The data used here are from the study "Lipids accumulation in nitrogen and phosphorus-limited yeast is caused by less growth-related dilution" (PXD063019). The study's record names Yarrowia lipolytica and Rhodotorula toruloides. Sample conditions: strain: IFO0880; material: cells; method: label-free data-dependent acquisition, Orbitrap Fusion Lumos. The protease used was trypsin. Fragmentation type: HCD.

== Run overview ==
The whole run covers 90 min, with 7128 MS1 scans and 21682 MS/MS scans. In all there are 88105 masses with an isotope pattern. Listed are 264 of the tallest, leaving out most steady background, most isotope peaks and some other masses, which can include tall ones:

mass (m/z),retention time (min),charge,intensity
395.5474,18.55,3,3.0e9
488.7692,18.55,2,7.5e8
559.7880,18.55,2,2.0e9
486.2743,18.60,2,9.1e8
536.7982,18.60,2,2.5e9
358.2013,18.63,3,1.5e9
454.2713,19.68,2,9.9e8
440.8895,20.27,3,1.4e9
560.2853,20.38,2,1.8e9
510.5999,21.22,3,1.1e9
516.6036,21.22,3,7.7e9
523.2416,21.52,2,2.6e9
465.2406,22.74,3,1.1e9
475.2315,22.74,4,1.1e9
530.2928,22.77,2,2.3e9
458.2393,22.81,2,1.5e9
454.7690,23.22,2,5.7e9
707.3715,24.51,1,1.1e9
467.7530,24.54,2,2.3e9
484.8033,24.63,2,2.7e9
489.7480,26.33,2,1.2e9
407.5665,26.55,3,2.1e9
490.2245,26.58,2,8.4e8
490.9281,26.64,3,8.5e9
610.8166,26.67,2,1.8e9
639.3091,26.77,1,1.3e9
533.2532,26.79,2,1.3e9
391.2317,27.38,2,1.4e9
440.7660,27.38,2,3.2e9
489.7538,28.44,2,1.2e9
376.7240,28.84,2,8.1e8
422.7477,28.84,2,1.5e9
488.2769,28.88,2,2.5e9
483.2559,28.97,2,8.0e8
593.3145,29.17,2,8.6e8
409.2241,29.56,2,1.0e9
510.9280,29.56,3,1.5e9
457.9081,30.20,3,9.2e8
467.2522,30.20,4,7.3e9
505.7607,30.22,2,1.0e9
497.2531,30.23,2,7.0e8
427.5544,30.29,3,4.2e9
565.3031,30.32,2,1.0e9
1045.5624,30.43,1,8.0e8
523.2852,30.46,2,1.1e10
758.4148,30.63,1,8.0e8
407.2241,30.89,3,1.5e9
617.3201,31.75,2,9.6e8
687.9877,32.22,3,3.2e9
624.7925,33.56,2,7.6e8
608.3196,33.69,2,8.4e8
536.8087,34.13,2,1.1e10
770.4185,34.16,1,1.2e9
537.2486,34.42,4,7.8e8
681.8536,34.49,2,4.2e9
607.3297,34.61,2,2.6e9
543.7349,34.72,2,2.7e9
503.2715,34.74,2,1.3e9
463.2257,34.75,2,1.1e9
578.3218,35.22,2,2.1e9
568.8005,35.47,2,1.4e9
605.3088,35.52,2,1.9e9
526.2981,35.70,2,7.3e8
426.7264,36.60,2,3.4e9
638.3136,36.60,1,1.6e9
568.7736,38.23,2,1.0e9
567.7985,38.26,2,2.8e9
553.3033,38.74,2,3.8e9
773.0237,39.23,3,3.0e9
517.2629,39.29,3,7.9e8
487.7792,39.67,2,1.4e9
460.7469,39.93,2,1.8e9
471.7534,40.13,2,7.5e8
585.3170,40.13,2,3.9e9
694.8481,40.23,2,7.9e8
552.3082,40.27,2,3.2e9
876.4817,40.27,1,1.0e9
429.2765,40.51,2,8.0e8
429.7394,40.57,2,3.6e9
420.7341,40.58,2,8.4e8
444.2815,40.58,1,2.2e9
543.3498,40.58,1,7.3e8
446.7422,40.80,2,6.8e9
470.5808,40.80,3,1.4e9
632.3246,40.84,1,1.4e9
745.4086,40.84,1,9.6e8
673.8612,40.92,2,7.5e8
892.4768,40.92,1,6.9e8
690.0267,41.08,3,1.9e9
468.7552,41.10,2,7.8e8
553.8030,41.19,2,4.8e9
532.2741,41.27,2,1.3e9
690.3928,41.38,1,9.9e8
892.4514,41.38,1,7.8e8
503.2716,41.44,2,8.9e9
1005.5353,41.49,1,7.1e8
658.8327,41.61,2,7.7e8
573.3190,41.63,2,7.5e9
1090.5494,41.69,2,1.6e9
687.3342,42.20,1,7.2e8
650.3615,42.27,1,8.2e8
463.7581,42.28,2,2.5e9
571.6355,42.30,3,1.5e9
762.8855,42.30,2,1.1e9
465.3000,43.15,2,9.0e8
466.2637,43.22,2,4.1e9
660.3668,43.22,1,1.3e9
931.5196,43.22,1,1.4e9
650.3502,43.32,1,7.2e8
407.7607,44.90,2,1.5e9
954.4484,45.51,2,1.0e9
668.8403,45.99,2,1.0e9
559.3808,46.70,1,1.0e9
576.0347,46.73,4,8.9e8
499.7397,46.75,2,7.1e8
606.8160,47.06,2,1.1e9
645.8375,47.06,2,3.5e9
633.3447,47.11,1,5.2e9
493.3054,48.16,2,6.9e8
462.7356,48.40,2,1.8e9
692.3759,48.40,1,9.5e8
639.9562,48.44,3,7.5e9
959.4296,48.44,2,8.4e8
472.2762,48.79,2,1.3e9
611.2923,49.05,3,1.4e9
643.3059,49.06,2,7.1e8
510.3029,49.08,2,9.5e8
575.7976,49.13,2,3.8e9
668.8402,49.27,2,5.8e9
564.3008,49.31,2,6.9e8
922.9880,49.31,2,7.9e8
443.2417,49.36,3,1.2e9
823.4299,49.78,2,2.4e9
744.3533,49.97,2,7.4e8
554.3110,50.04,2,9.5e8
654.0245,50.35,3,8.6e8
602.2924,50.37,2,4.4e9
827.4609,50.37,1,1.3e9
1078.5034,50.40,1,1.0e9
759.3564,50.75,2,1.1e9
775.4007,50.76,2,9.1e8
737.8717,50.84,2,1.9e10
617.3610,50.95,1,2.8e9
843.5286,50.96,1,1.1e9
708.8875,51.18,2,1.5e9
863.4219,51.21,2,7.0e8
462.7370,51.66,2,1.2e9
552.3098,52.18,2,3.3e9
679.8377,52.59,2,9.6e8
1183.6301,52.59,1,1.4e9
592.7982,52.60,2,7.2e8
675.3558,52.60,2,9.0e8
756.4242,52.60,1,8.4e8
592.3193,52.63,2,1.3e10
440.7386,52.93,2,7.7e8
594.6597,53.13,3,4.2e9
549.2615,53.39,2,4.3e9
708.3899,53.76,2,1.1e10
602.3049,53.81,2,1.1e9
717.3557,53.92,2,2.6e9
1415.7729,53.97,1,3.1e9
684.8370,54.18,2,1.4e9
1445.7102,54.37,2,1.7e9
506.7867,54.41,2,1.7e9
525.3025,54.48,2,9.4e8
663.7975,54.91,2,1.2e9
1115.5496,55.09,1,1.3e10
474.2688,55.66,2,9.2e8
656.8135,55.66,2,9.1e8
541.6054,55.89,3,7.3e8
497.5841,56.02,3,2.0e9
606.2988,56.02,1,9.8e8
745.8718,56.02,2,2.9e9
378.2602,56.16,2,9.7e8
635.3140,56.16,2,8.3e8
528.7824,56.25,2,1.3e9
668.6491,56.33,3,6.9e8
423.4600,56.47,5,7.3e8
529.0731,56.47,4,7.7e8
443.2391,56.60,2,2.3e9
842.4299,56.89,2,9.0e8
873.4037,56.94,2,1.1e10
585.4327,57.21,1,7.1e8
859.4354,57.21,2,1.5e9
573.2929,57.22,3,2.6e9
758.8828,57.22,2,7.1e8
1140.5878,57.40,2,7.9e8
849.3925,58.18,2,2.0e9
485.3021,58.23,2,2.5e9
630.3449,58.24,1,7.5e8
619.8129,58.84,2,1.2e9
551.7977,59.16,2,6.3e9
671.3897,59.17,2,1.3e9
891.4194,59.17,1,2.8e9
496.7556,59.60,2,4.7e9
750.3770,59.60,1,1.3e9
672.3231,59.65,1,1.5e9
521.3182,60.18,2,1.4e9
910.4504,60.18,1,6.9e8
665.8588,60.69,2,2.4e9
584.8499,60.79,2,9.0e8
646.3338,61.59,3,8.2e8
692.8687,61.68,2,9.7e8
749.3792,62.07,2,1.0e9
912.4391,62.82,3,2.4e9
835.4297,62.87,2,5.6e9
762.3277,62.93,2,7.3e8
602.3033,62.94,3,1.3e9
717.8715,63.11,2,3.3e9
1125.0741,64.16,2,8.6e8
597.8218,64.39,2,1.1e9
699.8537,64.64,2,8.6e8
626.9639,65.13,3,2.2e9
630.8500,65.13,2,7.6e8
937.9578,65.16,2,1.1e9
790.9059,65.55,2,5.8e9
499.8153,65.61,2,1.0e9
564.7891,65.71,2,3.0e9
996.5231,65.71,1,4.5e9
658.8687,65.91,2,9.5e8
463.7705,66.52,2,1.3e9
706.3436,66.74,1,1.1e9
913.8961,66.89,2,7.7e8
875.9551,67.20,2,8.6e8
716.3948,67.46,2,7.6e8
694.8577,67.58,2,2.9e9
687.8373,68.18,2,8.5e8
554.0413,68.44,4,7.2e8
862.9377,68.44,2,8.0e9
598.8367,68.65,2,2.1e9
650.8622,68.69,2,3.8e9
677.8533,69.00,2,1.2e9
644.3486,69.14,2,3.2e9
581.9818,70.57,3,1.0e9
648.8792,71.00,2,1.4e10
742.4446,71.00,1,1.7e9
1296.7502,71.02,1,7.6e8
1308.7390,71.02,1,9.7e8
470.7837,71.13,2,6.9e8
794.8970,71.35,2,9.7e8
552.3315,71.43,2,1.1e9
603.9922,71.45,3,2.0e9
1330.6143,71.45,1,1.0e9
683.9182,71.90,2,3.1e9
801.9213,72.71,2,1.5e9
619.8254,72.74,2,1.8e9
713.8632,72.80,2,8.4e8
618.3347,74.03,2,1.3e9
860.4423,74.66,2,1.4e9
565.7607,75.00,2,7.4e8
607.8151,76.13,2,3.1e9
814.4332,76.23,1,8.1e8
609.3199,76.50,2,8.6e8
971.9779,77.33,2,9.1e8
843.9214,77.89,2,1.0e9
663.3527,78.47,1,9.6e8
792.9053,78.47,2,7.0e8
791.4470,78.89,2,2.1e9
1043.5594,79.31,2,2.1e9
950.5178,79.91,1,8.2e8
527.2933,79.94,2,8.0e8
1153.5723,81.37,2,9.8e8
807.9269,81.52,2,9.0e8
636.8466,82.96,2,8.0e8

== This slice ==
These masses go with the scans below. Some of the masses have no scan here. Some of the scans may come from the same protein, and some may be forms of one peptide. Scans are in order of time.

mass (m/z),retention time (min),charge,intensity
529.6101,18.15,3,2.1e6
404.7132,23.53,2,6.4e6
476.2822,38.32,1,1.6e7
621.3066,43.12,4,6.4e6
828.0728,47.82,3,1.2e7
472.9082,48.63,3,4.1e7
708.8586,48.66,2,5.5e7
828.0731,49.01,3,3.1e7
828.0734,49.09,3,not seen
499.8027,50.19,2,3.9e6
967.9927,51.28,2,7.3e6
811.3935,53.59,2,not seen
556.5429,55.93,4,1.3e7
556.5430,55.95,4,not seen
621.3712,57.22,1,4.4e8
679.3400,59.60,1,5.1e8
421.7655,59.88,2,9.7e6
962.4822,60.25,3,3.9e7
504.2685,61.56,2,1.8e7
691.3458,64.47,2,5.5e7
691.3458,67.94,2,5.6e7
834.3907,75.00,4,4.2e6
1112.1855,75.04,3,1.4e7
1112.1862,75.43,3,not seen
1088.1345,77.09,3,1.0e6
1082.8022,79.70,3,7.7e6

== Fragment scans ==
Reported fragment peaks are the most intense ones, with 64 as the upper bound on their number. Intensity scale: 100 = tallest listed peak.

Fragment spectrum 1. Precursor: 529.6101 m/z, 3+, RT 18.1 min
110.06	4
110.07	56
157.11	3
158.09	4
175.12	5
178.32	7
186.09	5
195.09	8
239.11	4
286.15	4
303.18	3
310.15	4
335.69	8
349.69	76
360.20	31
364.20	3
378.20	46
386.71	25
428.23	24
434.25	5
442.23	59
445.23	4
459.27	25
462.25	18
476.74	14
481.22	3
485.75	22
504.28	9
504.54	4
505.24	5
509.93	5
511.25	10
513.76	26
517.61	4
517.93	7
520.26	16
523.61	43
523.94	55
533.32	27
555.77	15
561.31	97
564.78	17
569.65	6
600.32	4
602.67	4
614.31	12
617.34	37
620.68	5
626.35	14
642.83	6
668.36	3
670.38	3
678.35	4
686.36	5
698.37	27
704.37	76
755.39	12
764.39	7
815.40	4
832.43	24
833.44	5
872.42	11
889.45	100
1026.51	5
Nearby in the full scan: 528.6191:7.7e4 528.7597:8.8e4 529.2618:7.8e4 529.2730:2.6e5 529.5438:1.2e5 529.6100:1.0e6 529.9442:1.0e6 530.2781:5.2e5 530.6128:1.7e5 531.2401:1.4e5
What it could be:
  RSAFVHGQSSAVGAGR	0.99
Protein: BY PROTMAP: gi|342321674|gb|EGU13606.1| Wee1 [Rhodotorula glutinis ATCC 204091] (FGENESH: predicted gene_3.619, A0A0K3CCL4)
Explained peaks: 110.07 immonium H, 157.11 y1-H2O, 158.09 b3++, 175.12 y1, 186.09 int(GQ), 195.09 int(HG), 286.15 y3-NH3, 303.18 y3, 349.69 b6++, 360.20 y4, 378.20 b7++, 434.25 a4, 442.23 b8++, 445.23 y10++, 459.27 y5, 462.25 b4, 476.74 b9-H2O++, 485.75 b9++, 505.24 y11-NH3++, 513.76 y11++, 520.26 b10-H2O++, 523.61 prec-H2O+++, 523.94 prec-NH3+++, 533.32 a5, 555.77 b11-H2O++, 561.31 b5, 564.78 b11++, 614.31 b12++, 617.34 y7, 642.83 b13++, 678.35 b14++, 686.36 y8-H2O, 698.37 b6, 704.37 y8, 755.39 b7, 815.40 y9-NH3, 832.43 y9, 872.42 y10-NH3, 889.45 y10, 1026.51 y11

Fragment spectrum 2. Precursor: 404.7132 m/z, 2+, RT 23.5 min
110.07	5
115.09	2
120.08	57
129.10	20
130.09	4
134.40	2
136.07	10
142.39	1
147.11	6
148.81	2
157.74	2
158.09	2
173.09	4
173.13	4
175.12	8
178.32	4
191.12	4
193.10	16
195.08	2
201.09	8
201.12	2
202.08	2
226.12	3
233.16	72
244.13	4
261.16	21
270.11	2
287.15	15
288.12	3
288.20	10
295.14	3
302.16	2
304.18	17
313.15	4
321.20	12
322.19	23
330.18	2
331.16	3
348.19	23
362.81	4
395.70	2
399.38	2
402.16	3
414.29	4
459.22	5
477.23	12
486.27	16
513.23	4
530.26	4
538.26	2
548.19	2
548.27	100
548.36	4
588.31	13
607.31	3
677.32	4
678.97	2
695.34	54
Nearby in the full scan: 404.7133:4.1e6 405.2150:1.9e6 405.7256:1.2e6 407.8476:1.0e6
What it could be:
  LFAESNK	0.90
Explained peaks: 120.08 immonium F, 129.10 y1-H2O, 130.09 y1-NH3, 147.11 y1, 173.09 int(AE-CO), 201.09 int(AE), 202.08 int(SN), 233.16 a2, 244.13 y2-NH3, 261.16 b2, 270.11 int(AES-H2O), 288.12 int(AES), 330.18 y3-H2O, 331.16 y3-NH3, 348.19 y3, 395.70 prec-H2O++, 402.16 int(AESN), 459.22 y4-H2O, 477.23 y4, 530.26 b5-H2O, 548.27 b5, 677.32 y6-H2O, 695.34 y6

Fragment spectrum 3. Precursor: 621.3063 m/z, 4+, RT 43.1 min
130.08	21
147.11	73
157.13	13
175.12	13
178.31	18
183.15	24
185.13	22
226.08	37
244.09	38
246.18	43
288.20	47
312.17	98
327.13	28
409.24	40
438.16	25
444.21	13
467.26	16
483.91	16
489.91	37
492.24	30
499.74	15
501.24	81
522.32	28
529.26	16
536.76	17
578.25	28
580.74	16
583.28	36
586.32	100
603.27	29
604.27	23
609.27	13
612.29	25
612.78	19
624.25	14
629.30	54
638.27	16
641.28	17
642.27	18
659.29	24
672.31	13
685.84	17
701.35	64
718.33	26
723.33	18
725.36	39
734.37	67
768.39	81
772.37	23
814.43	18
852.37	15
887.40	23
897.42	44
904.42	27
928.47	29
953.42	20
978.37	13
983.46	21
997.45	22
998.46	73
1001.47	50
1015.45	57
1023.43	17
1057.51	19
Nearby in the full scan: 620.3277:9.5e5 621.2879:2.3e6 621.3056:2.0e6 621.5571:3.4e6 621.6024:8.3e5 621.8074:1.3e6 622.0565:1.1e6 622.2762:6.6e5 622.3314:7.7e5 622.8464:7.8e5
What it could be:
  LGSDNTALDQPLGQAPPAH[+15.9949]GVDHR	0.65
  LGSDNTALDQPLGQAPP[+15.9949]AHGVDHR	0.05
  none of these	0.30
Localization is not certain.
Protein: NADH-ubiquinone oxidoreductase 78 kDa subunit, mitochondrial (FGENESH: predicted gene_3.235, A0A0K3CAL9), if the peptide is right
Explained peaks for the first candidate: 175.12 y1, 312.17 y2, 444.21 y8-NH3++, 467.26 int(PLGQA), 489.91 y14+++, 492.24 y9-H2O++, 501.24 y9++, 536.76 y10++, 583.28 y5, 629.30 y12++, 641.28 b7-H2O, 642.27 b7-NH3, 659.29 b7, 685.84 y13++, 718.33 y6-H2O, 725.36 y14-H2O++, 734.37 y14++, 772.37 b8, 887.40 b9, 904.42 y8, 997.45 b10-H2O, 1001.47 y9, 1015.45 b10

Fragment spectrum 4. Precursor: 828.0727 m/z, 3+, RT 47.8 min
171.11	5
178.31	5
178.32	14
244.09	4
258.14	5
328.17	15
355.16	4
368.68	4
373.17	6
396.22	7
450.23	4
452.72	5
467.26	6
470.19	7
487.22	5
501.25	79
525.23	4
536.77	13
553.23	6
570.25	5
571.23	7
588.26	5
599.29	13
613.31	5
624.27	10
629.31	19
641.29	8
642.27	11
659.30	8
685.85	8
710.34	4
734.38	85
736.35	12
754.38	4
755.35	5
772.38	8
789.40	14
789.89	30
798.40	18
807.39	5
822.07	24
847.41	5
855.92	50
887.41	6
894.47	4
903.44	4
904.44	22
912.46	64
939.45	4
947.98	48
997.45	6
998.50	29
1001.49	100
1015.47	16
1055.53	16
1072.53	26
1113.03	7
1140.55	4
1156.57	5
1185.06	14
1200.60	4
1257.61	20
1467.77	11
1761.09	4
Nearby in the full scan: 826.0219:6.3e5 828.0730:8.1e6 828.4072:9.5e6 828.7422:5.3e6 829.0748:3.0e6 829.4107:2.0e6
What it could be:
  LGSDNTALDQPLGQAPPAHGVDH[+15.9949]R	0.75
  none of these	0.25
Protein: NADH-ubiquinone oxidoreductase 78 kDa subunit, mitochondrial (FGENESH: predicted gene_3.235, A0A0K3CAL9), if the peptide is right
Explained peaks: 171.11 b2, 244.09 int(DQ), 258.14 b3, 328.17 y2, 355.16 b4-H2O, 368.68 y6++, 373.17 b4, 396.22 int(QPLG), 452.72 y8++, 467.26 int(PLGQA), 470.19 b5-NH3, 487.22 b5, 501.25 y9++, 525.23 y4-NH3, 536.77 y10++, 570.25 b6-H2O, 571.23 b6-NH3, 588.26 b6, 599.29 y5, 629.31 y12++, 641.29 b7-H2O, 642.27 b7-NH3, 659.30 b7, 685.85 y13++, 734.38 y14++, 736.35 y6, 754.38 b8-H2O, 755.35 b8-NH3, 772.38 b8, 789.40 y15-H2O++, 789.89 y15-NH3++, 798.40 y15++, 807.39 y7, 822.07 prec-H2O+++, 847.41 y16-NH3++, 855.92 y16++, 887.41 b9, 903.44 y17-H2O++, 904.44 y8, 912.46 y17++, 939.45 y18-NH3++, 947.98 y18++, 997.45 b10-H2O, 998.50 y19++, 1001.49 y9, 1015.47 b10, 1055.53 y20++, 1072.53 y10, 1113.03 y21++, 1156.57 y22++, 1185.06 y23++, 1200.60 y11, 1257.61 y12, 1467.77 y14

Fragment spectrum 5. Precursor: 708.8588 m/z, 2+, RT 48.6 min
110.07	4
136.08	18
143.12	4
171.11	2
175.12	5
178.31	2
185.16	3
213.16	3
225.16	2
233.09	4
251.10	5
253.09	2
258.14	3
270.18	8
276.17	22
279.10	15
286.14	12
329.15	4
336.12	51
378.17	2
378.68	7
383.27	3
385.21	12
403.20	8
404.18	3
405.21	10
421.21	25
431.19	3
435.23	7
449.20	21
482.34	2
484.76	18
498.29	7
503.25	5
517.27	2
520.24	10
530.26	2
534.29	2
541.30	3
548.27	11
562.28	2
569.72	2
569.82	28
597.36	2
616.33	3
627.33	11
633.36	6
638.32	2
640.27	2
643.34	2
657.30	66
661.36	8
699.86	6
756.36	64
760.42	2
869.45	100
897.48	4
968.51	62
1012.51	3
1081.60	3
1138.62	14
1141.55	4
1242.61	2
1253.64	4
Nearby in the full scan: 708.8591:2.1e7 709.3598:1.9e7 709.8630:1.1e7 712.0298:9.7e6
What it could be:
  YDGLVLVHDETR	0.99
Protein: BY PROTMAP: gi|472580415|gb|EMS18219.1| metal ion binding protein [Rhodosporidium toruloides NP11] gi|647403677|emb|CDR49761.1| RHTO0S32e00298g1_1 [Rhodosporidium toruloides] (FGENESH: predicted gene_16.22, A0A0K3CRK6)
Explained peaks: 110.07 immonium H, 136.08 immonium Y, 143.12 int(GL-CO), 171.11 int(GL), 175.12 y1, 185.16 int(LV-CO), 213.16 int(LV), 251.10 a2, 253.09 int(HD), 270.18 int(GLV), 276.17 y2, 279.10 b2, 286.14 int(DGL), 336.12 b3, 378.68 y6++, 383.27 int(GLVL), 385.21 int(DGLV), 405.21 y3, 421.21 a4, 431.19 b4-H2O, 435.23 y7++, 449.20 b4, 484.76 y8++, 520.24 y4, 530.26 b5-H2O, 541.30 y9++, 548.27 b5, 569.82 y10++, 627.33 y11++, 633.36 a6, 640.27 y5-NH3, 643.34 b6-H2O, 657.30 y5, 661.36 b6, 699.86 prec-H2O++, 756.36 y6, 760.42 b7, 869.45 y7, 897.48 b8, 968.51 y8, 1012.51 b9, 1081.60 y9, 1138.62 y10, 1141.55 b10, 1242.61 b11, 1253.64 y11

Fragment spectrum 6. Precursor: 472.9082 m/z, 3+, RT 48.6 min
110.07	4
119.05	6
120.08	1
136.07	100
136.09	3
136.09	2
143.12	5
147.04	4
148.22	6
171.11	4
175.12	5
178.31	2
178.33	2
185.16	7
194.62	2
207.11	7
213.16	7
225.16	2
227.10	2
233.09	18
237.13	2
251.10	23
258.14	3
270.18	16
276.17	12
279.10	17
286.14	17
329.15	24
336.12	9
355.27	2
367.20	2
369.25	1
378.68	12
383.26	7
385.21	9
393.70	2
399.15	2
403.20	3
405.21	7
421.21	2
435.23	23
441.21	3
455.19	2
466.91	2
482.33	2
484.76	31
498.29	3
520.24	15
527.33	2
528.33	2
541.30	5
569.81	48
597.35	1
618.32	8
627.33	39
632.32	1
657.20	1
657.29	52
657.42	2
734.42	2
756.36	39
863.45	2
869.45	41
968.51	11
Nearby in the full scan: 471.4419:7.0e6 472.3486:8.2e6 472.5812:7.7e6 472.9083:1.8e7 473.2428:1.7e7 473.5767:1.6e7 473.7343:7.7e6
The same neutral mass as scan 5, at another charge and at about the same time. The peaks in common include that scan's y6++, y7, y7++, y8, y8++, y9++, y10++ and y11++.
What it could be:
  YDGLVLVHDETR	0.99
Protein: BY PROTMAP: gi|472580415|gb|EMS18219.1| metal ion binding protein [Rhodosporidium toruloides NP11] gi|647403677|emb|CDR49761.1| RHTO0S32e00298g1_1 [Rhodosporidium toruloides] (FGENESH: predicted gene_16.22, A0A0K3CRK6)
Explained peaks: 110.07 immonium H, 136.07 immonium Y, 143.12 int(GL-CO), 171.11 int(GL), 175.12 y1, 185.16 int(LV-CO), 213.16 int(LV), 237.13 int(VH), 251.10 a2, 270.18 int(GLV), 276.17 y2, 279.10 b2, 286.14 int(DGL), 329.15 y5++, 336.12 b3, 378.68 y6++, 383.26 int(GLVL), 385.21 int(DGLV), 405.21 y3, 435.23 y7++, 466.91 prec-H2O+++, 484.76 y8++, 520.24 y4, 541.30 y9++, 569.81 y10++, 618.32 y11-H2O++, 627.33 y11++, 657.29 y5, 756.36 y6, 869.45 y7, 968.51 y8

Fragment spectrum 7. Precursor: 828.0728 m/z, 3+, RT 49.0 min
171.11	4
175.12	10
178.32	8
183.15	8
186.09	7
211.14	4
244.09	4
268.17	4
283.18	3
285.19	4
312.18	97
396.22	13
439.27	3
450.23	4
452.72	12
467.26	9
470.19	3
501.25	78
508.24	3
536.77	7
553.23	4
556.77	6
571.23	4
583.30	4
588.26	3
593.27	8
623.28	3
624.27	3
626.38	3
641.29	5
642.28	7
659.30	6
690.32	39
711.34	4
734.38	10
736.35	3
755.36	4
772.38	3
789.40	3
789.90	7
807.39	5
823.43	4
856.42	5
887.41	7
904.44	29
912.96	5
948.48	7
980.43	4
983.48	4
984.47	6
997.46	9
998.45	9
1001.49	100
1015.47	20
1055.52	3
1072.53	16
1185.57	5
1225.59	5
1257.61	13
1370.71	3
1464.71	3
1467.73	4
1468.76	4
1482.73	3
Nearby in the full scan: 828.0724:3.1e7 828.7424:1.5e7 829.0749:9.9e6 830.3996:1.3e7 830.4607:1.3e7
What it could be:
  LGSDNTALDQPLGQAPPAH[+15.9949]GVDHR	0.90
Protein: NADH-ubiquinone oxidoreductase 78 kDa subunit, mitochondrial (FGENESH: predicted gene_3.235, A0A0K3CAL9)
Explained peaks: 171.11 b2, 175.12 y1, 183.15 int(PL-CO), 186.09 int(GQ), 211.14 int(PL), 244.09 int(DQ), 268.17 int(PLG), 312.18 y2, 396.22 int(QPLG), 452.72 y8++, 467.26 int(PLGQA), 470.19 b5-NH3, 501.25 y9++, 536.77 y10++, 571.23 b6-NH3, 583.30 y5, 588.26 b6, 593.27 int(PAH[+15.9949]GVD), 641.29 b7-H2O, 659.30 b7, 734.38 y14++, 736.35 y6, 755.36 b8-NH3, 772.38 b8, 789.40 y15-H2O++, 789.90 y15-NH3++, 807.39 y7, 887.41 b9, 904.44 y8, 983.48 y9-H2O, 984.47 y9-NH3, 997.46 b10-H2O, 998.45 b10-NH3, 1001.49 y9, 1015.47 b10, 1055.52 y20++, 1072.53 y10, 1257.61 y12, 1464.71 b15-NH3

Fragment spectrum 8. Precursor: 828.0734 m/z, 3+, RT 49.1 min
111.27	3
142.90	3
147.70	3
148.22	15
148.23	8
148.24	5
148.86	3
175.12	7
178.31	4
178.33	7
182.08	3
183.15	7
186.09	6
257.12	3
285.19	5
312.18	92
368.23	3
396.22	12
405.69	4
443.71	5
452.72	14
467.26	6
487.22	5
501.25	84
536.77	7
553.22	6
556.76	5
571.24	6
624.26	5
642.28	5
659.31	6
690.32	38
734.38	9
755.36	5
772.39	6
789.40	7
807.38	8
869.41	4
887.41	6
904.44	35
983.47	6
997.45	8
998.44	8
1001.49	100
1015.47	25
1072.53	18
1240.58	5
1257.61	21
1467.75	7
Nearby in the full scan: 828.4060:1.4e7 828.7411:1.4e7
The same precursor as scan 7 and at about the same time. The peaks in common include that scan's y8, y8++, y9, y9++, y10, y10++, y12 and y14++.
What it could be:
  LGSDNTALDQPLGQAPPAH[+15.9949]GVDHR	0.65
  none of these	0.35
Protein: NADH-ubiquinone oxidoreductase 78 kDa subunit, mitochondrial (FGENESH: predicted gene_3.235, A0A0K3CAL9), if the peptide is right
Explained peaks: 175.12 y1, 186.09 int(GQ), 257.12 int(GQA), 312.18 y2, 396.22 int(QPLG), 443.71 y8-H2O++, 452.72 y8++, 467.26 int(PLGQA), 487.22 b5, 501.25 y9++, 536.77 y10++, 571.24 b6-NH3, 642.28 b7-NH3, 659.31 b7, 734.38 y14++, 755.36 b8-NH3, 772.39 b8, 789.40 y15-H2O++, 807.38 y7, 869.41 b9-H2O, 887.41 b9, 904.44 y8, 983.47 y9-H2O, 997.45 b10-H2O, 998.44 b10-NH3, 1001.49 y9, 1015.47 b10, 1072.53 y10, 1240.58 y12-NH3, 1257.61 y12, 1467.75 y14

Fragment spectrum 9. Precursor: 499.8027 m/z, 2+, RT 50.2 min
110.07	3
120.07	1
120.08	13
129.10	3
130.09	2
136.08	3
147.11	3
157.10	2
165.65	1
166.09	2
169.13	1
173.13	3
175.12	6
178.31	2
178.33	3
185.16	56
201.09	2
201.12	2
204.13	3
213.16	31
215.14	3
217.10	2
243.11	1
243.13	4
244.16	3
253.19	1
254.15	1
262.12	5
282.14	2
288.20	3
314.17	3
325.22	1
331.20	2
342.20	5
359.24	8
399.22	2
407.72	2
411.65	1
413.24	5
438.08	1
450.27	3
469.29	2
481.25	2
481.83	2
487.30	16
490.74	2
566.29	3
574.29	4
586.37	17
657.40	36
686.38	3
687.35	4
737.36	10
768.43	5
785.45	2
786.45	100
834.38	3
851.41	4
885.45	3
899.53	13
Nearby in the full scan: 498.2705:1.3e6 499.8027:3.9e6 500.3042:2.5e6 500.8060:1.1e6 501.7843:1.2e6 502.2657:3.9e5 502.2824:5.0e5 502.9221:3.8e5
What it could be:
  VLEAVQALR	0.99
Protein: NADH-ubiquinone oxidoreductase 78 kDa subunit, mitochondrial (FGENESH: predicted gene_3.235, A0A0K3CAL9)
Explained peaks: 175.12 y1, 185.16 a2, 201.09 int(EA), 213.16 b2, 215.14 int(LE-CO), 243.13 int(LE), 288.20 y2, 314.17 int(LEA), 342.20 b3, 359.24 y3, 413.24 b4, 450.27 y8++, 469.29 y4-H2O, 487.30 y4, 586.37 y5, 657.40 y6, 768.43 y7-H2O, 786.45 y7, 899.53 y8

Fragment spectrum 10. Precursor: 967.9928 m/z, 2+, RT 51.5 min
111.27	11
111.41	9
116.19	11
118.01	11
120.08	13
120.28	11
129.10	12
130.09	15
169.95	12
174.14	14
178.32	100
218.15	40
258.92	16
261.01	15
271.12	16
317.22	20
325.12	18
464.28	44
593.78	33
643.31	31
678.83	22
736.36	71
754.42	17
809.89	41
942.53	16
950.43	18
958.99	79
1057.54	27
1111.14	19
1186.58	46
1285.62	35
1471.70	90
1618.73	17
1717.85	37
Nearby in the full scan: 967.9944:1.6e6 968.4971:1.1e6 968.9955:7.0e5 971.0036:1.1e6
What it could be:
  RPIASGTASTDEVADFVAK	0.90
Protein: BY PROTMAP: gi|472580415|gb|EMS18219.1| metal ion binding protein [Rhodosporidium toruloides NP11] gi|647403677|emb|CDR49761.1| RHTO0S32e00298g1_1 [Rhodosporidium toruloides] (FGENESH: predicted gene_16.22, A0A0K3CRK6)
Explained peaks: 120.08 immonium F, 129.10 y1-H2O, 130.09 y1-NH3, 218.15 y2, 317.22 y3, 464.28 y4, 593.78 b12++, 643.31 b13++, 678.83 b14++, 736.36 b15++, 754.42 b8, 809.89 b16++, 958.99 prec-H2O++, 1057.54 b11, 1186.58 b12, 1285.62 b13, 1471.70 b15, 1717.85 b17

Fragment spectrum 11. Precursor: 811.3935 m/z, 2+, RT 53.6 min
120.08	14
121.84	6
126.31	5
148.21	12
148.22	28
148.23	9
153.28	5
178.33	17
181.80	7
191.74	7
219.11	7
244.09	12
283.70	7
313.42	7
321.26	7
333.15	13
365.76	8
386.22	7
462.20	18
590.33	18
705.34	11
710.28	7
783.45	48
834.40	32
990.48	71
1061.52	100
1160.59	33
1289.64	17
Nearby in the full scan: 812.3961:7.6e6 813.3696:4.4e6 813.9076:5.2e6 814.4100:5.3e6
What it could be:
  FANEVAGVQ[+0.9840]DLGTSGR	0.98
Protein: NADH-ubiquinone oxidoreductase 78 kDa subunit, mitochondrial (FGENESH: predicted gene_3.235, A0A0K3CAL9)
Explained peaks: 120.08 immonium F, 219.11 b2, 244.09 int(NE), 333.15 b3, 462.20 b4, 590.33 y6, 705.34 y7, 834.40 y8, 990.48 y10, 1061.52 y11, 1160.59 y12, 1289.64 y13

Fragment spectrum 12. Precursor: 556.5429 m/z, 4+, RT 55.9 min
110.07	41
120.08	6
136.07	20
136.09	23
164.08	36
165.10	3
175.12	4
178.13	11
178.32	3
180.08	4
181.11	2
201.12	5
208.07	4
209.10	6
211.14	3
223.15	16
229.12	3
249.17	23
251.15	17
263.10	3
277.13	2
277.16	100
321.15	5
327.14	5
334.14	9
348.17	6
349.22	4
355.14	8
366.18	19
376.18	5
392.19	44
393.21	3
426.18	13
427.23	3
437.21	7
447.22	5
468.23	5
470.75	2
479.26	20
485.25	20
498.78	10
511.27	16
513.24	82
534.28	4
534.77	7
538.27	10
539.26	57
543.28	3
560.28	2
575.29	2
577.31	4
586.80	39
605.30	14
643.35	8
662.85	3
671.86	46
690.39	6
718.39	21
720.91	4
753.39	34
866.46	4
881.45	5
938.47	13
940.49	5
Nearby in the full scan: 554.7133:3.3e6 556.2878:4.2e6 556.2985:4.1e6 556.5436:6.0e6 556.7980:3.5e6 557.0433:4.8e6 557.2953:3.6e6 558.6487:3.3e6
What it could be:
  VRDSFLYGLSQPTEEGIRR	0.90
Protein: BY PROTMAP: gi|472580415|gb|EMS18219.1| metal ion binding protein [Rhodosporidium toruloides NP11] gi|647403677|emb|CDR49761.1| RHTO0S32e00298g1_1 [Rhodosporidium toruloides] (FGENESH: predicted gene_16.22, A0A0K3CRK6)
Explained peaks: 120.08 b2-NH3++, 136.07 immonium Y, 175.12 y1, 479.26 y8++, 534.28 y9-H2O++, 534.77 y9-NH3++, 543.28 y9++, 577.31 a5, 586.80 y10++, 605.30 b5, 643.35 y11++, 662.85 y12-H2O++, 671.86 y12++, 690.39 a6, 718.39 b6, 753.39 y13++, 881.45 b7, 938.47 b8, 940.49 y8-NH3

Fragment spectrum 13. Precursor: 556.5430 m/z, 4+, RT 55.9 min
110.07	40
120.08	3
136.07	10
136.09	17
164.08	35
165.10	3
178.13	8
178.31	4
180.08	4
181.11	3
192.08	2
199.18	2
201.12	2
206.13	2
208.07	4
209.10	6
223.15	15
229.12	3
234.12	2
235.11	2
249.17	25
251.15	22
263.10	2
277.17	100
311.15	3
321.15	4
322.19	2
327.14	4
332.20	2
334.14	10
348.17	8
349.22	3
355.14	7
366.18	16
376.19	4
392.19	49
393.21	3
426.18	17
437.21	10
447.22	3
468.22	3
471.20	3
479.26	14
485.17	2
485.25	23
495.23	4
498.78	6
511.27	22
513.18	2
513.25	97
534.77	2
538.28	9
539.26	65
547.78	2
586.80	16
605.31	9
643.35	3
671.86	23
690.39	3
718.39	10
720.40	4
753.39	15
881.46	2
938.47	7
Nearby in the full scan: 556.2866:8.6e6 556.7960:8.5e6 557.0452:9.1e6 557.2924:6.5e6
The same precursor as scan 12 and at about the same time. The peaks in common include that scan's b6, b7, b8, y8++, y10++, y11++, y12++ and y13++.
What it could be:
  VRDSFLYGLSQPTEEGIRR	0.90
Protein: BY PROTMAP: gi|472580415|gb|EMS18219.1| metal ion binding protein [Rhodosporidium toruloides NP11] gi|647403677|emb|CDR49761.1| RHTO0S32e00298g1_1 [Rhodosporidium toruloides] (FGENESH: predicted gene_16.22, A0A0K3CRK6)
Explained peaks: 120.08 b2-NH3++, 136.07 immonium Y, 479.26 y8++, 534.77 y9-NH3++, 586.80 y10++, 605.31 b5, 643.35 y11++, 671.86 y12++, 690.39 a6, 718.39 b6, 753.39 y13++, 881.46 b7, 938.47 b8

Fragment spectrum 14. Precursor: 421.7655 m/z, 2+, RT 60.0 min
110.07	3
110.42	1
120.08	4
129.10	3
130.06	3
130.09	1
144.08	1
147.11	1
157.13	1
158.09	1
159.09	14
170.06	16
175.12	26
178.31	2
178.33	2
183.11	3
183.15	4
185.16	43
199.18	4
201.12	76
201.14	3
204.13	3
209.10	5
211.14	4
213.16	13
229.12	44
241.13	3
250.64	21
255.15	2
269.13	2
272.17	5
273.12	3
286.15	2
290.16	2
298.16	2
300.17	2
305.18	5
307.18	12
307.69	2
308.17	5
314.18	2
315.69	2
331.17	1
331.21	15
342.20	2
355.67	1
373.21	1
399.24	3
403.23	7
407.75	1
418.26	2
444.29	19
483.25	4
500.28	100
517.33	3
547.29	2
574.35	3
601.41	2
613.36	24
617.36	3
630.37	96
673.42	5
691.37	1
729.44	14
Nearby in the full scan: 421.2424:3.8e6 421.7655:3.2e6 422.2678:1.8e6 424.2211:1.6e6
What it could be:
  IVWIGVR	0.70
  none of these	0.30
Protein: BY PROTMAP: gi|472580415|gb|EMS18219.1| metal ion binding protein [Rhodosporidium toruloides NP11] gi|647403677|emb|CDR49761.1| RHTO0S32e00298g1_1 [Rhodosporidium toruloides] (FGENESH: predicted gene_16.22, A0A0K3CRK6), if the peptide is right
Explained peaks: 158.09 y1-NH3, 159.09 immonium W, 175.12 y1, 185.16 a2, 213.16 b2, 307.18 y5-NH3++, 314.18 y3-NH3, 315.69 y5++, 331.21 y3, 399.24 b3, 444.29 y4, 630.37 y5, 729.44 y6

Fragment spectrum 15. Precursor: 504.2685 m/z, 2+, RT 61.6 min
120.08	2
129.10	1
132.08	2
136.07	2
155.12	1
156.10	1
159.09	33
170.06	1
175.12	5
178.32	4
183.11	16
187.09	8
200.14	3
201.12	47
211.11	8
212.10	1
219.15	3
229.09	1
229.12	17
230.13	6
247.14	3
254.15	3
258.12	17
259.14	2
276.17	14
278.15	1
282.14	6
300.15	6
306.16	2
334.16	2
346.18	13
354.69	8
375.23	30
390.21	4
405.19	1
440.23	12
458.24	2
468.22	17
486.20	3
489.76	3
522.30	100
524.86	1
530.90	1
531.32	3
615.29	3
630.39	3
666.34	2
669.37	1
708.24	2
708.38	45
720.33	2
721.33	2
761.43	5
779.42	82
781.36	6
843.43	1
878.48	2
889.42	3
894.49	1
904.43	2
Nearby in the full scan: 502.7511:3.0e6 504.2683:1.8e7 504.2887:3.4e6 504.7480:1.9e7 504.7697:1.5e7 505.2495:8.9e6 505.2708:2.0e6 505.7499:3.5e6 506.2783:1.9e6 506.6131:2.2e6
What it could be:
  EVAWFVTR	0.99
Protein: BY PROTMAP: gi|472580415|gb|EMS18219.1| metal ion binding protein [Rhodosporidium toruloides NP11] gi|647403677|emb|CDR49761.1| RHTO0S32e00298g1_1 [Rhodosporidium toruloides] (FGENESH: predicted gene_16.22, A0A0K3CRK6)
Explained peaks: 120.08 immonium F, 159.09 immonium W, 175.12 y1, 201.12 a2, 211.11 b2-H2O, 219.15 int(FV-CO), 229.12 b2, 230.13 int(AW-CO), 247.14 int(FV), 258.12 int(AW), 259.14 y2-NH3, 276.17 y2, 282.14 b3-H2O, 300.15 b3, 306.16 int(WF-CO), 334.16 int(WF), 346.18 y5-NH3++, 354.69 y5++, 375.23 y3, 390.21 y6++, 405.19 int(AWF), 468.22 b4-H2O, 522.30 y4, 615.29 b5-H2O, 708.38 y5, 779.42 y6, 878.48 y7

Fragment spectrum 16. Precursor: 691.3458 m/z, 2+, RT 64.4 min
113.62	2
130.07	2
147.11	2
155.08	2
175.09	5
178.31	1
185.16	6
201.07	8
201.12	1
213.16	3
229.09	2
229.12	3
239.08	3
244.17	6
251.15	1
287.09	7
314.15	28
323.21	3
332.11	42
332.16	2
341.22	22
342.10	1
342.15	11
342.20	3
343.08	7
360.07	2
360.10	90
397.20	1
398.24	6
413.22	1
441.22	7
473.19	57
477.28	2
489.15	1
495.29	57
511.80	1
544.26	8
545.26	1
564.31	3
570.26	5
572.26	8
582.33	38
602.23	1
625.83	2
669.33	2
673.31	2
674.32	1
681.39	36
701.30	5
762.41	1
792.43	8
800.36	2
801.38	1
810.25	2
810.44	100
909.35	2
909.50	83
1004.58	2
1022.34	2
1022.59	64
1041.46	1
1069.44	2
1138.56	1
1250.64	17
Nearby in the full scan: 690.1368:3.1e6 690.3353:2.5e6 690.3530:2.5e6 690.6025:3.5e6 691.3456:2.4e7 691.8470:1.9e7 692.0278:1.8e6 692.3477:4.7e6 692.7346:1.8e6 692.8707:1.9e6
What it could be:
  MC[+125.0477]LVEVSPGPPK	0.99
Protein: NADH-ubiquinone oxidoreductase 78 kDa subunit, mitochondrial (FGENESH: predicted gene_3.235, A0A0K3CAL9)
Explained peaks: 147.11 y1, 155.08 int(PG), 185.16 int(LV-CO), 201.12 int(VE-CO), 213.16 int(LV), 229.12 int(VE), 244.17 y2, 314.15 int(C[+125.0477]L-CO), 323.21 y3-H2O, 332.11 a2, 341.22 y3, 342.15 int(C[+125.0477]L), 342.20 int(LVE), 360.10 b2, 398.24 y4, 441.22 int(C[+125.0477]LV), 473.19 b3, 495.29 y5, 511.80 y10++, 544.26 a4, 564.31 y6-H2O, 570.26 int(C[+125.0477]LVE), 572.26 b4, 582.33 y6, 625.83 y11++, 673.31 a5, 681.39 y7, 701.30 b5, 792.43 y8-H2O, 810.44 y8, 909.50 y9, 1004.58 y10-H2O, 1022.59 y10, 1250.64 y11

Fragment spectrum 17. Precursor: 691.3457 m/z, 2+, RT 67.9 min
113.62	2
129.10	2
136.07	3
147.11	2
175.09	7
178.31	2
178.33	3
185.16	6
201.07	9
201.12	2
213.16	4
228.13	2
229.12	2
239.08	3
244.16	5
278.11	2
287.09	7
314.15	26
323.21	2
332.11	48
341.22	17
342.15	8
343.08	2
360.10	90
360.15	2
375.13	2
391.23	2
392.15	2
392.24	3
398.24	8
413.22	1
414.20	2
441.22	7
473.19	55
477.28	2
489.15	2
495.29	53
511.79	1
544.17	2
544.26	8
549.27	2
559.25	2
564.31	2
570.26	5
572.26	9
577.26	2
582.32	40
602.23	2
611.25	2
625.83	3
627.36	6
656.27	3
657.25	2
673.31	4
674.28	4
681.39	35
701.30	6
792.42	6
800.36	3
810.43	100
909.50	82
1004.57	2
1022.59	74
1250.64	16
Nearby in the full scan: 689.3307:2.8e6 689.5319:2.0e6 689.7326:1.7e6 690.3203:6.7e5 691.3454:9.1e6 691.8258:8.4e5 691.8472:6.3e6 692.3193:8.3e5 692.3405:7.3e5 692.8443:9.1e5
Same precursor as scan 16, but 3 min later. Shared peaks include that scan's y6, y7, y8, y9, y10, y10++, y11 and y11++.
What it could be:
  MC[+125.0477]LVEVSPGPPK	0.99
Protein: NADH-ubiquinone oxidoreductase 78 kDa subunit, mitochondrial (FGENESH: predicted gene_3.235, A0A0K3CAL9)
Explained peaks: 129.10 y1-H2O, 147.11 y1, 185.16 int(LV-CO), 201.12 int(VE-CO), 213.16 int(LV), 229.12 int(VE), 244.16 y2, 314.15 int(C[+125.0477]L-CO), 323.21 y3-H2O, 332.11 a2, 341.22 y3, 342.15 int(C[+125.0477]L), 360.10 b2, 398.24 y4, 441.22 int(C[+125.0477]LV), 473.19 b3, 495.29 y5, 511.79 y10++, 544.26 a4, 564.31 y6-H2O, 570.26 int(C[+125.0477]LVE), 572.26 b4, 582.32 y6, 625.83 y11++, 673.31 a5, 681.39 y7, 701.30 b5, 792.42 y8-H2O, 800.36 b6, 810.43 y8, 909.50 y9, 1004.57 y10-H2O, 1022.59 y10, 1250.64 y11

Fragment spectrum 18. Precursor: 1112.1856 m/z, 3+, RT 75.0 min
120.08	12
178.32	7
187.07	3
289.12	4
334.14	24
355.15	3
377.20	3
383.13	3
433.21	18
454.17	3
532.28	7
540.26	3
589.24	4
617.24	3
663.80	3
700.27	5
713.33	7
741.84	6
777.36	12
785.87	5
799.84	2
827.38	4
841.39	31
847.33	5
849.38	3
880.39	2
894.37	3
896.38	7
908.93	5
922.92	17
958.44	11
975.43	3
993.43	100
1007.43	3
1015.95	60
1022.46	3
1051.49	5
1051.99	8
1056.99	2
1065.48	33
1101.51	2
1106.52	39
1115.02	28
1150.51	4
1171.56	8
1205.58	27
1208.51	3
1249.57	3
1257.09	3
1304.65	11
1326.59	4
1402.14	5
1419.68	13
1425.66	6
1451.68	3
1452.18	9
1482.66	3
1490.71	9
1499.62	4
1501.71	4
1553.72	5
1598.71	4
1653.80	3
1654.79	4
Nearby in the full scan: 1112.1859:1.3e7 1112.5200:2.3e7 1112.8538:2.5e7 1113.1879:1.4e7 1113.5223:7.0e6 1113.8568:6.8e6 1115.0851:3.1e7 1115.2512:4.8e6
What it could be:
  DAFVVYQGHHGDVGAQYADVVLPGC[+125.0477]AYTEK	0.99
Protein: NADH-ubiquinone oxidoreductase 78 kDa subunit, mitochondrial (FGENESH: predicted gene_3.235, A0A0K3CAL9)
Explained peaks: 120.08 immonium F, 187.07 b2, 334.14 b3, 377.20 y3, 383.13 int(PGC[+125.0477]), 433.21 b4, 454.17 int(PGC[+125.0477]A), 532.28 b5, 540.26 y4, 617.24 int(PGC[+125.0477]AY), 663.80 b12++, 713.33 b13++, 741.84 b14++, 777.36 b15++, 827.38 y14++, 841.39 b16++, 896.38 y7, 922.92 b17++, 958.44 b18++, 975.43 y8-H2O, 993.43 y8, 1007.43 b19-NH3++, 1015.95 b19++, 1065.48 b20++, 1106.52 y9, 1115.02 b21++, 1171.56 b22++, 1205.58 y10, 1304.65 y11, 1326.59 b12, 1402.14 y25++, 1419.68 y12, 1425.66 b13, 1451.68 y26++, 1452.18 y26++ 13C, 1482.66 b14, 1490.71 y13, 1553.72 b15, 1653.80 y14, 1654.79 y14 13C

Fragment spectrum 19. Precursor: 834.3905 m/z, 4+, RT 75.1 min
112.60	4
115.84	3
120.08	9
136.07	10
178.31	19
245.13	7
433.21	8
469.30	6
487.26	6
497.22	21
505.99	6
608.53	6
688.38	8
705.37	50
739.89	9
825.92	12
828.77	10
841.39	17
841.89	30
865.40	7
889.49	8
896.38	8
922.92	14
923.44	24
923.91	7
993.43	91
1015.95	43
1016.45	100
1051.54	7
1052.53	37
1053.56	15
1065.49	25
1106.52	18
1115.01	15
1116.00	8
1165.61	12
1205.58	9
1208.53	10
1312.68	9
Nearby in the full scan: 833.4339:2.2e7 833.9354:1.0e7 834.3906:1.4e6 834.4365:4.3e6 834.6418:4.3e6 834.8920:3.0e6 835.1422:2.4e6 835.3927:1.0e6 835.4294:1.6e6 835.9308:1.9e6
Same neutral mass as scan 18, at another charge and at about the same time. Shared peaks include scan 18's b17++, b19++, b20++, b21++, y7, y8, y9 and y10.
What it could be:
  DAFVVYQGHHGDVGAQYADVVLPGC[+125.0477]AYTEK	0.90
Protein: NADH-ubiquinone oxidoreductase 78 kDa subunit, mitochondrial (FGENESH: predicted gene_3.235, A0A0K3CAL9)
Explained peaks: 120.08 immonium F, 136.07 immonium Y, 433.21 b4, 497.22 y8++, 841.39 b16++, 841.89 b16++ 13C, 896.38 y7, 922.92 b17++, 993.43 y8, 1015.95 b19++, 1016.45 b19++ 13C, 1065.49 b20++, 1106.52 y9, 1115.01 b21++, 1205.58 y10

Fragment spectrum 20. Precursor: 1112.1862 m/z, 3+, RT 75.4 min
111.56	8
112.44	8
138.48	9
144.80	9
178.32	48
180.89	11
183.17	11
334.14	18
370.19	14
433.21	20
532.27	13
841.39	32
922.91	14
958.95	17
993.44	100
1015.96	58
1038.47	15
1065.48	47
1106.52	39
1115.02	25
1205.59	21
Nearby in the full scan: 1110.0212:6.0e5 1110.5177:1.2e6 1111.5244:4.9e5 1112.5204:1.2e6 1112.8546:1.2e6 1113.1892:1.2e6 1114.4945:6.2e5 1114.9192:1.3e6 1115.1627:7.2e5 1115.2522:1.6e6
The same precursor as scan 18 and at about the same time. Shared peaks include that scan's b16++, b17++, b19++, b20++, b21++, y8, y9 and y10.
What it could be:
  DAFVVYQGHHGDVGAQYADVVLPGC[+125.0477]AYTEK	0.90
Protein: NADH-ubiquinone oxidoreductase 78 kDa subunit, mitochondrial (FGENESH: predicted gene_3.235, A0A0K3CAL9)
Explained peaks: 334.14 b3, 433.21 b4, 532.27 b5, 841.39 b16++, 922.91 b17++, 993.44 y8, 1015.96 b19++, 1065.48 b20++, 1106.52 y9, 1115.02 b21++, 1205.59 y10

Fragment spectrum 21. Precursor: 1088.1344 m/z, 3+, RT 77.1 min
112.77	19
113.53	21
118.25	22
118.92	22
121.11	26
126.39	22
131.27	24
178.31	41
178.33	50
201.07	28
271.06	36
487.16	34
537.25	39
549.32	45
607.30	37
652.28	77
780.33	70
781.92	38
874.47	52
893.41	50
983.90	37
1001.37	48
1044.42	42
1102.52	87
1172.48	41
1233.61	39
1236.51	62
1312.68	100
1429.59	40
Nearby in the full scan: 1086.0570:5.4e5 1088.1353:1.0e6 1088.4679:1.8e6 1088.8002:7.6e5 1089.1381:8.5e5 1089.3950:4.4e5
What it could be:
  LLANHPLDC[+125.0477]PIC[+125.0477]DQGGEC[+125.0477]DLQDQSM[+15.9949]R	0.90
Protein: NADH-ubiquinone oxidoreductase 78 kDa subunit, mitochondrial (FGENESH: predicted gene_3.235, A0A0K3CAL9)
Explained peaks: 537.25 y4, 549.32 b5, 652.28 y5, 780.33 y6, 874.47 b8, 893.41 y7, 1102.52 b9, 1236.51 y9, 1312.68 b11

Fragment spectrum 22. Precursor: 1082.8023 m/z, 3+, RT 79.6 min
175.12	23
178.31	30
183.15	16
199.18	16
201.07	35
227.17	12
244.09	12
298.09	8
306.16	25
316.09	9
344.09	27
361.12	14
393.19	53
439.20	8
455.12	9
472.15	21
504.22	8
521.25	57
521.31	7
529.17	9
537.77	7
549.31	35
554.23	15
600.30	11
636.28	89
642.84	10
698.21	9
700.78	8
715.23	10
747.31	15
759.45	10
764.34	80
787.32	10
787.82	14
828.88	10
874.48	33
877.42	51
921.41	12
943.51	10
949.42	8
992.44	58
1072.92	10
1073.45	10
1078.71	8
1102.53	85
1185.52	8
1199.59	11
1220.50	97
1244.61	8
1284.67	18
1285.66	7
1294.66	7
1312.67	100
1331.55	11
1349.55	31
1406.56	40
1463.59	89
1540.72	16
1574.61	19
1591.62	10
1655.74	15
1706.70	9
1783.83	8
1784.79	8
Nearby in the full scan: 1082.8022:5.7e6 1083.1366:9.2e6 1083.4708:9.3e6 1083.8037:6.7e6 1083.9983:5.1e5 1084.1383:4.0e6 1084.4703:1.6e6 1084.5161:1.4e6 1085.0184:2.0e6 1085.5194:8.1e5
Against scan 21, this peptide measures about 16.00 Da lighter. The peaks in common include scan 21's b5, b8, b9 and b11. Shifted by that mass: that scan's y4 to 521.25, y5 to 636.28, y6 to 764.34, y7 to 877.42, y9 to 1220.50.
What it could be:
  LLANHPLDC[+125.0477]PIC[+125.0477]DQGGEC[+125.0477]DLQDQSMR	0.99
Protein: NADH-ubiquinone oxidoreductase 78 kDa subunit, mitochondrial (FGENESH: predicted gene_3.235, A0A0K3CAL9)
Explained peaks: 175.12 y1, 199.18 a2, 227.17 b2, 244.09 int(DQ), 306.16 y2, 316.09 int(DC[+125.0477]-CO), 344.09 int(DC[+125.0477]), 393.19 y3, 439.20 int(C[+125.0477]PI), 472.15 int(C[+125.0477]DQ), 504.22 y4-NH3, 521.25 y4, 529.17 int(C[+125.0477]DQG), 549.31 b5, 554.23 int(PLDC[+125.0477]), 600.30 b10++, 636.28 y5, 747.31 y6-NH3, 759.45 b7, 764.34 y6, 787.32 y13-H2O++, 787.82 y13-H2O++ 13C, 874.48 b8, 877.42 y7, 949.42 b16++, 992.44 y8, 1102.53 b9, 1199.59 b10, 1220.50 y9, 1284.67 a11, 1294.66 b11-H2O, 1312.67 b11, 1349.55 y10, 1406.56 y11, 1463.59 y12, 1540.72 b12, 1574.61 y13-NH3, 1655.74 b13, 1783.83 b14

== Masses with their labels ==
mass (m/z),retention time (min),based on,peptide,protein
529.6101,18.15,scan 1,RSAFVHGQSSAVGAGR,BY PROTMAP: gi|342321674|gb|EGU13606.1| Wee1 [Rhodotorula glutinis ATCC 204091] (A0A0K3CCL4)
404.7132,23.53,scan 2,LFAESNK,-
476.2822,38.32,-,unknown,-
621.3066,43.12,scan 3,LGSDNTALDQPLGQAPPAH[+15.9949]GVDHR (uncertain),"NADH-ubiquinone oxidoreductase 78 kDa subunit, mitochondrial (A0A0K3CAL9), if the peptide is right"
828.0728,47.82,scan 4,LGSDNTALDQPLGQAPPAHGVDH[+15.9949]R (uncertain),"NADH-ubiquinone oxidoreductase 78 kDa subunit, mitochondrial (A0A0K3CAL9), if the peptide is right"
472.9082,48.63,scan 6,YDGLVLVHDETR,BY PROTMAP: gi|472580415|gb|EMS18219.1| metal ion binding protein [Rhodosporidium toruloides NP11] gi|647403677|emb|CDR49761.1| RHTO0S32e00298g1_1 [Rhodosporidium toruloides] (A0A0K3CRK6)
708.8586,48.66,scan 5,YDGLVLVHDETR,BY PROTMAP: gi|472580415|gb|EMS18219.1| metal ion binding protein [Rhodosporidium toruloides NP11] gi|647403677|emb|CDR49761.1| RHTO0S32e00298g1_1 [Rhodosporidium toruloides] (A0A0K3CRK6)
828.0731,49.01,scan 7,LGSDNTALDQPLGQAPPAH[+15.9949]GVDHR,"NADH-ubiquinone oxidoreductase 78 kDa subunit, mitochondrial (A0A0K3CAL9)"
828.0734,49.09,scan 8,LGSDNTALDQPLGQAPPAH[+15.9949]GVDHR (uncertain),"NADH-ubiquinone oxidoreductase 78 kDa subunit, mitochondrial (A0A0K3CAL9), if the peptide is right"
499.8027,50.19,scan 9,VLEAVQALR,"NADH-ubiquinone oxidoreductase 78 kDa subunit, mitochondrial (A0A0K3CAL9)"
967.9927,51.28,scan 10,RPIASGTASTDEVADFVAK,BY PROTMAP: gi|472580415|gb|EMS18219.1| metal ion binding protein [Rhodosporidium toruloides NP11] gi|647403677|emb|CDR49761.1| RHTO0S32e00298g1_1 [Rhodosporidium toruloides] (A0A0K3CRK6)
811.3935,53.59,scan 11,FANEVAGVQ[+0.9840]DLGTSGR,"NADH-ubiquinone oxidoreductase 78 kDa subunit, mitochondrial (A0A0K3CAL9)"
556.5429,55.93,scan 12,VRDSFLYGLSQPTEEGIRR,BY PROTMAP: gi|472580415|gb|EMS18219.1| metal ion binding protein [Rhodosporidium toruloides NP11] gi|647403677|emb|CDR49761.1| RHTO0S32e00298g1_1 [Rhodosporidium toruloides] (A0A0K3CRK6)
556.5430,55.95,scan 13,VRDSFLYGLSQPTEEGIRR,BY PROTMAP: gi|472580415|gb|EMS18219.1| metal ion binding protein [Rhodosporidium toruloides NP11] gi|647403677|emb|CDR49761.1| RHTO0S32e00298g1_1 [Rhodosporidium toruloides] (A0A0K3CRK6)
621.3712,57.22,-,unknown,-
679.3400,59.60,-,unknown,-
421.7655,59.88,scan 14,IVWIGVR (uncertain),"BY PROTMAP: gi|472580415|gb|EMS18219.1| metal ion binding protein [Rhodosporidium toruloides NP11] gi|647403677|emb|CDR49761.1| RHTO0S32e00298g1_1 [Rhodosporidium toruloides] (A0A0K3CRK6), if the peptide is right"
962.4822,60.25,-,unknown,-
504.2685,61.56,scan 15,EVAWFVTR,BY PROTMAP: gi|472580415|gb|EMS18219.1| metal ion binding protein [Rhodosporidium toruloides NP11] gi|647403677|emb|CDR49761.1| RHTO0S32e00298g1_1 [Rhodosporidium toruloides] (A0A0K3CRK6)
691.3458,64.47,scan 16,MC[+125.0477]LVEVSPGPPK,"NADH-ubiquinone oxidoreductase 78 kDa subunit, mitochondrial (A0A0K3CAL9)"
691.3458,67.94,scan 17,MC[+125.0477]LVEVSPGPPK,"NADH-ubiquinone oxidoreductase 78 kDa subunit, mitochondrial (A0A0K3CAL9)"
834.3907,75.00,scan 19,DAFVVYQGHHGDVGAQYADVVLPGC[+125.0477]AYTEK,"NADH-ubiquinone oxidoreductase 78 kDa subunit, mitochondrial (A0A0K3CAL9)"
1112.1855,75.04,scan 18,DAFVVYQGHHGDVGAQYADVVLPGC[+125.0477]AYTEK,"NADH-ubiquinone oxidoreductase 78 kDa subunit, mitochondrial (A0A0K3CAL9)"
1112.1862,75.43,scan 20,DAFVVYQGHHGDVGAQYADVVLPGC[+125.0477]AYTEK,"NADH-ubiquinone oxidoreductase 78 kDa subunit, mitochondrial (A0A0K3CAL9)"
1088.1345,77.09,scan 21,LLANHPLDC[+125.0477]PIC[+125.0477]DQGGEC[+125.0477]DLQDQSM[+15.9949]R,"NADH-ubiquinone oxidoreductase 78 kDa subunit, mitochondrial (A0A0K3CAL9)"
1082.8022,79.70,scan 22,LLANHPLDC[+125.0477]PIC[+125.0477]DQGGEC[+125.0477]DLQDQSMR,"NADH-ubiquinone oxidoreductase 78 kDa subunit, mitochondrial (A0A0K3CAL9)"

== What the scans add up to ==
- Scans 5, 6, 10, 12, 13 and 15: 4 peptides of BY PROTMAP: gi|472580415|gb|EMS18219.1| metal ion binding protein [Rhodosporidium toruloides NP11] gi|647403677|emb|CDR49761.1| RHTO0S32e00298g1_1 [Rhodosporidium toruloides] (FGENESH: predicted gene_16.22, A0A0K3CRK6). These scans cover residues 222-229, 280-291, 689-707 and 1027-1045 of its 1474 residues. Scan 14 may belong here too.
- Scans 7, 9, 11, 16, 17, 18, 19, 20, 21 and 22: 6 peptides of NADH-ubiquinone oxidoreductase 78 kDa subunit, mitochondrial (FGENESH: predicted gene_3.235, A0A0K3CAL9). These scans cover residues 105-116, 149-174, 216-231, 393-416, 594-623 and 696-704 of its 778 residues. Scans 3, 4 and 8 may belong here too.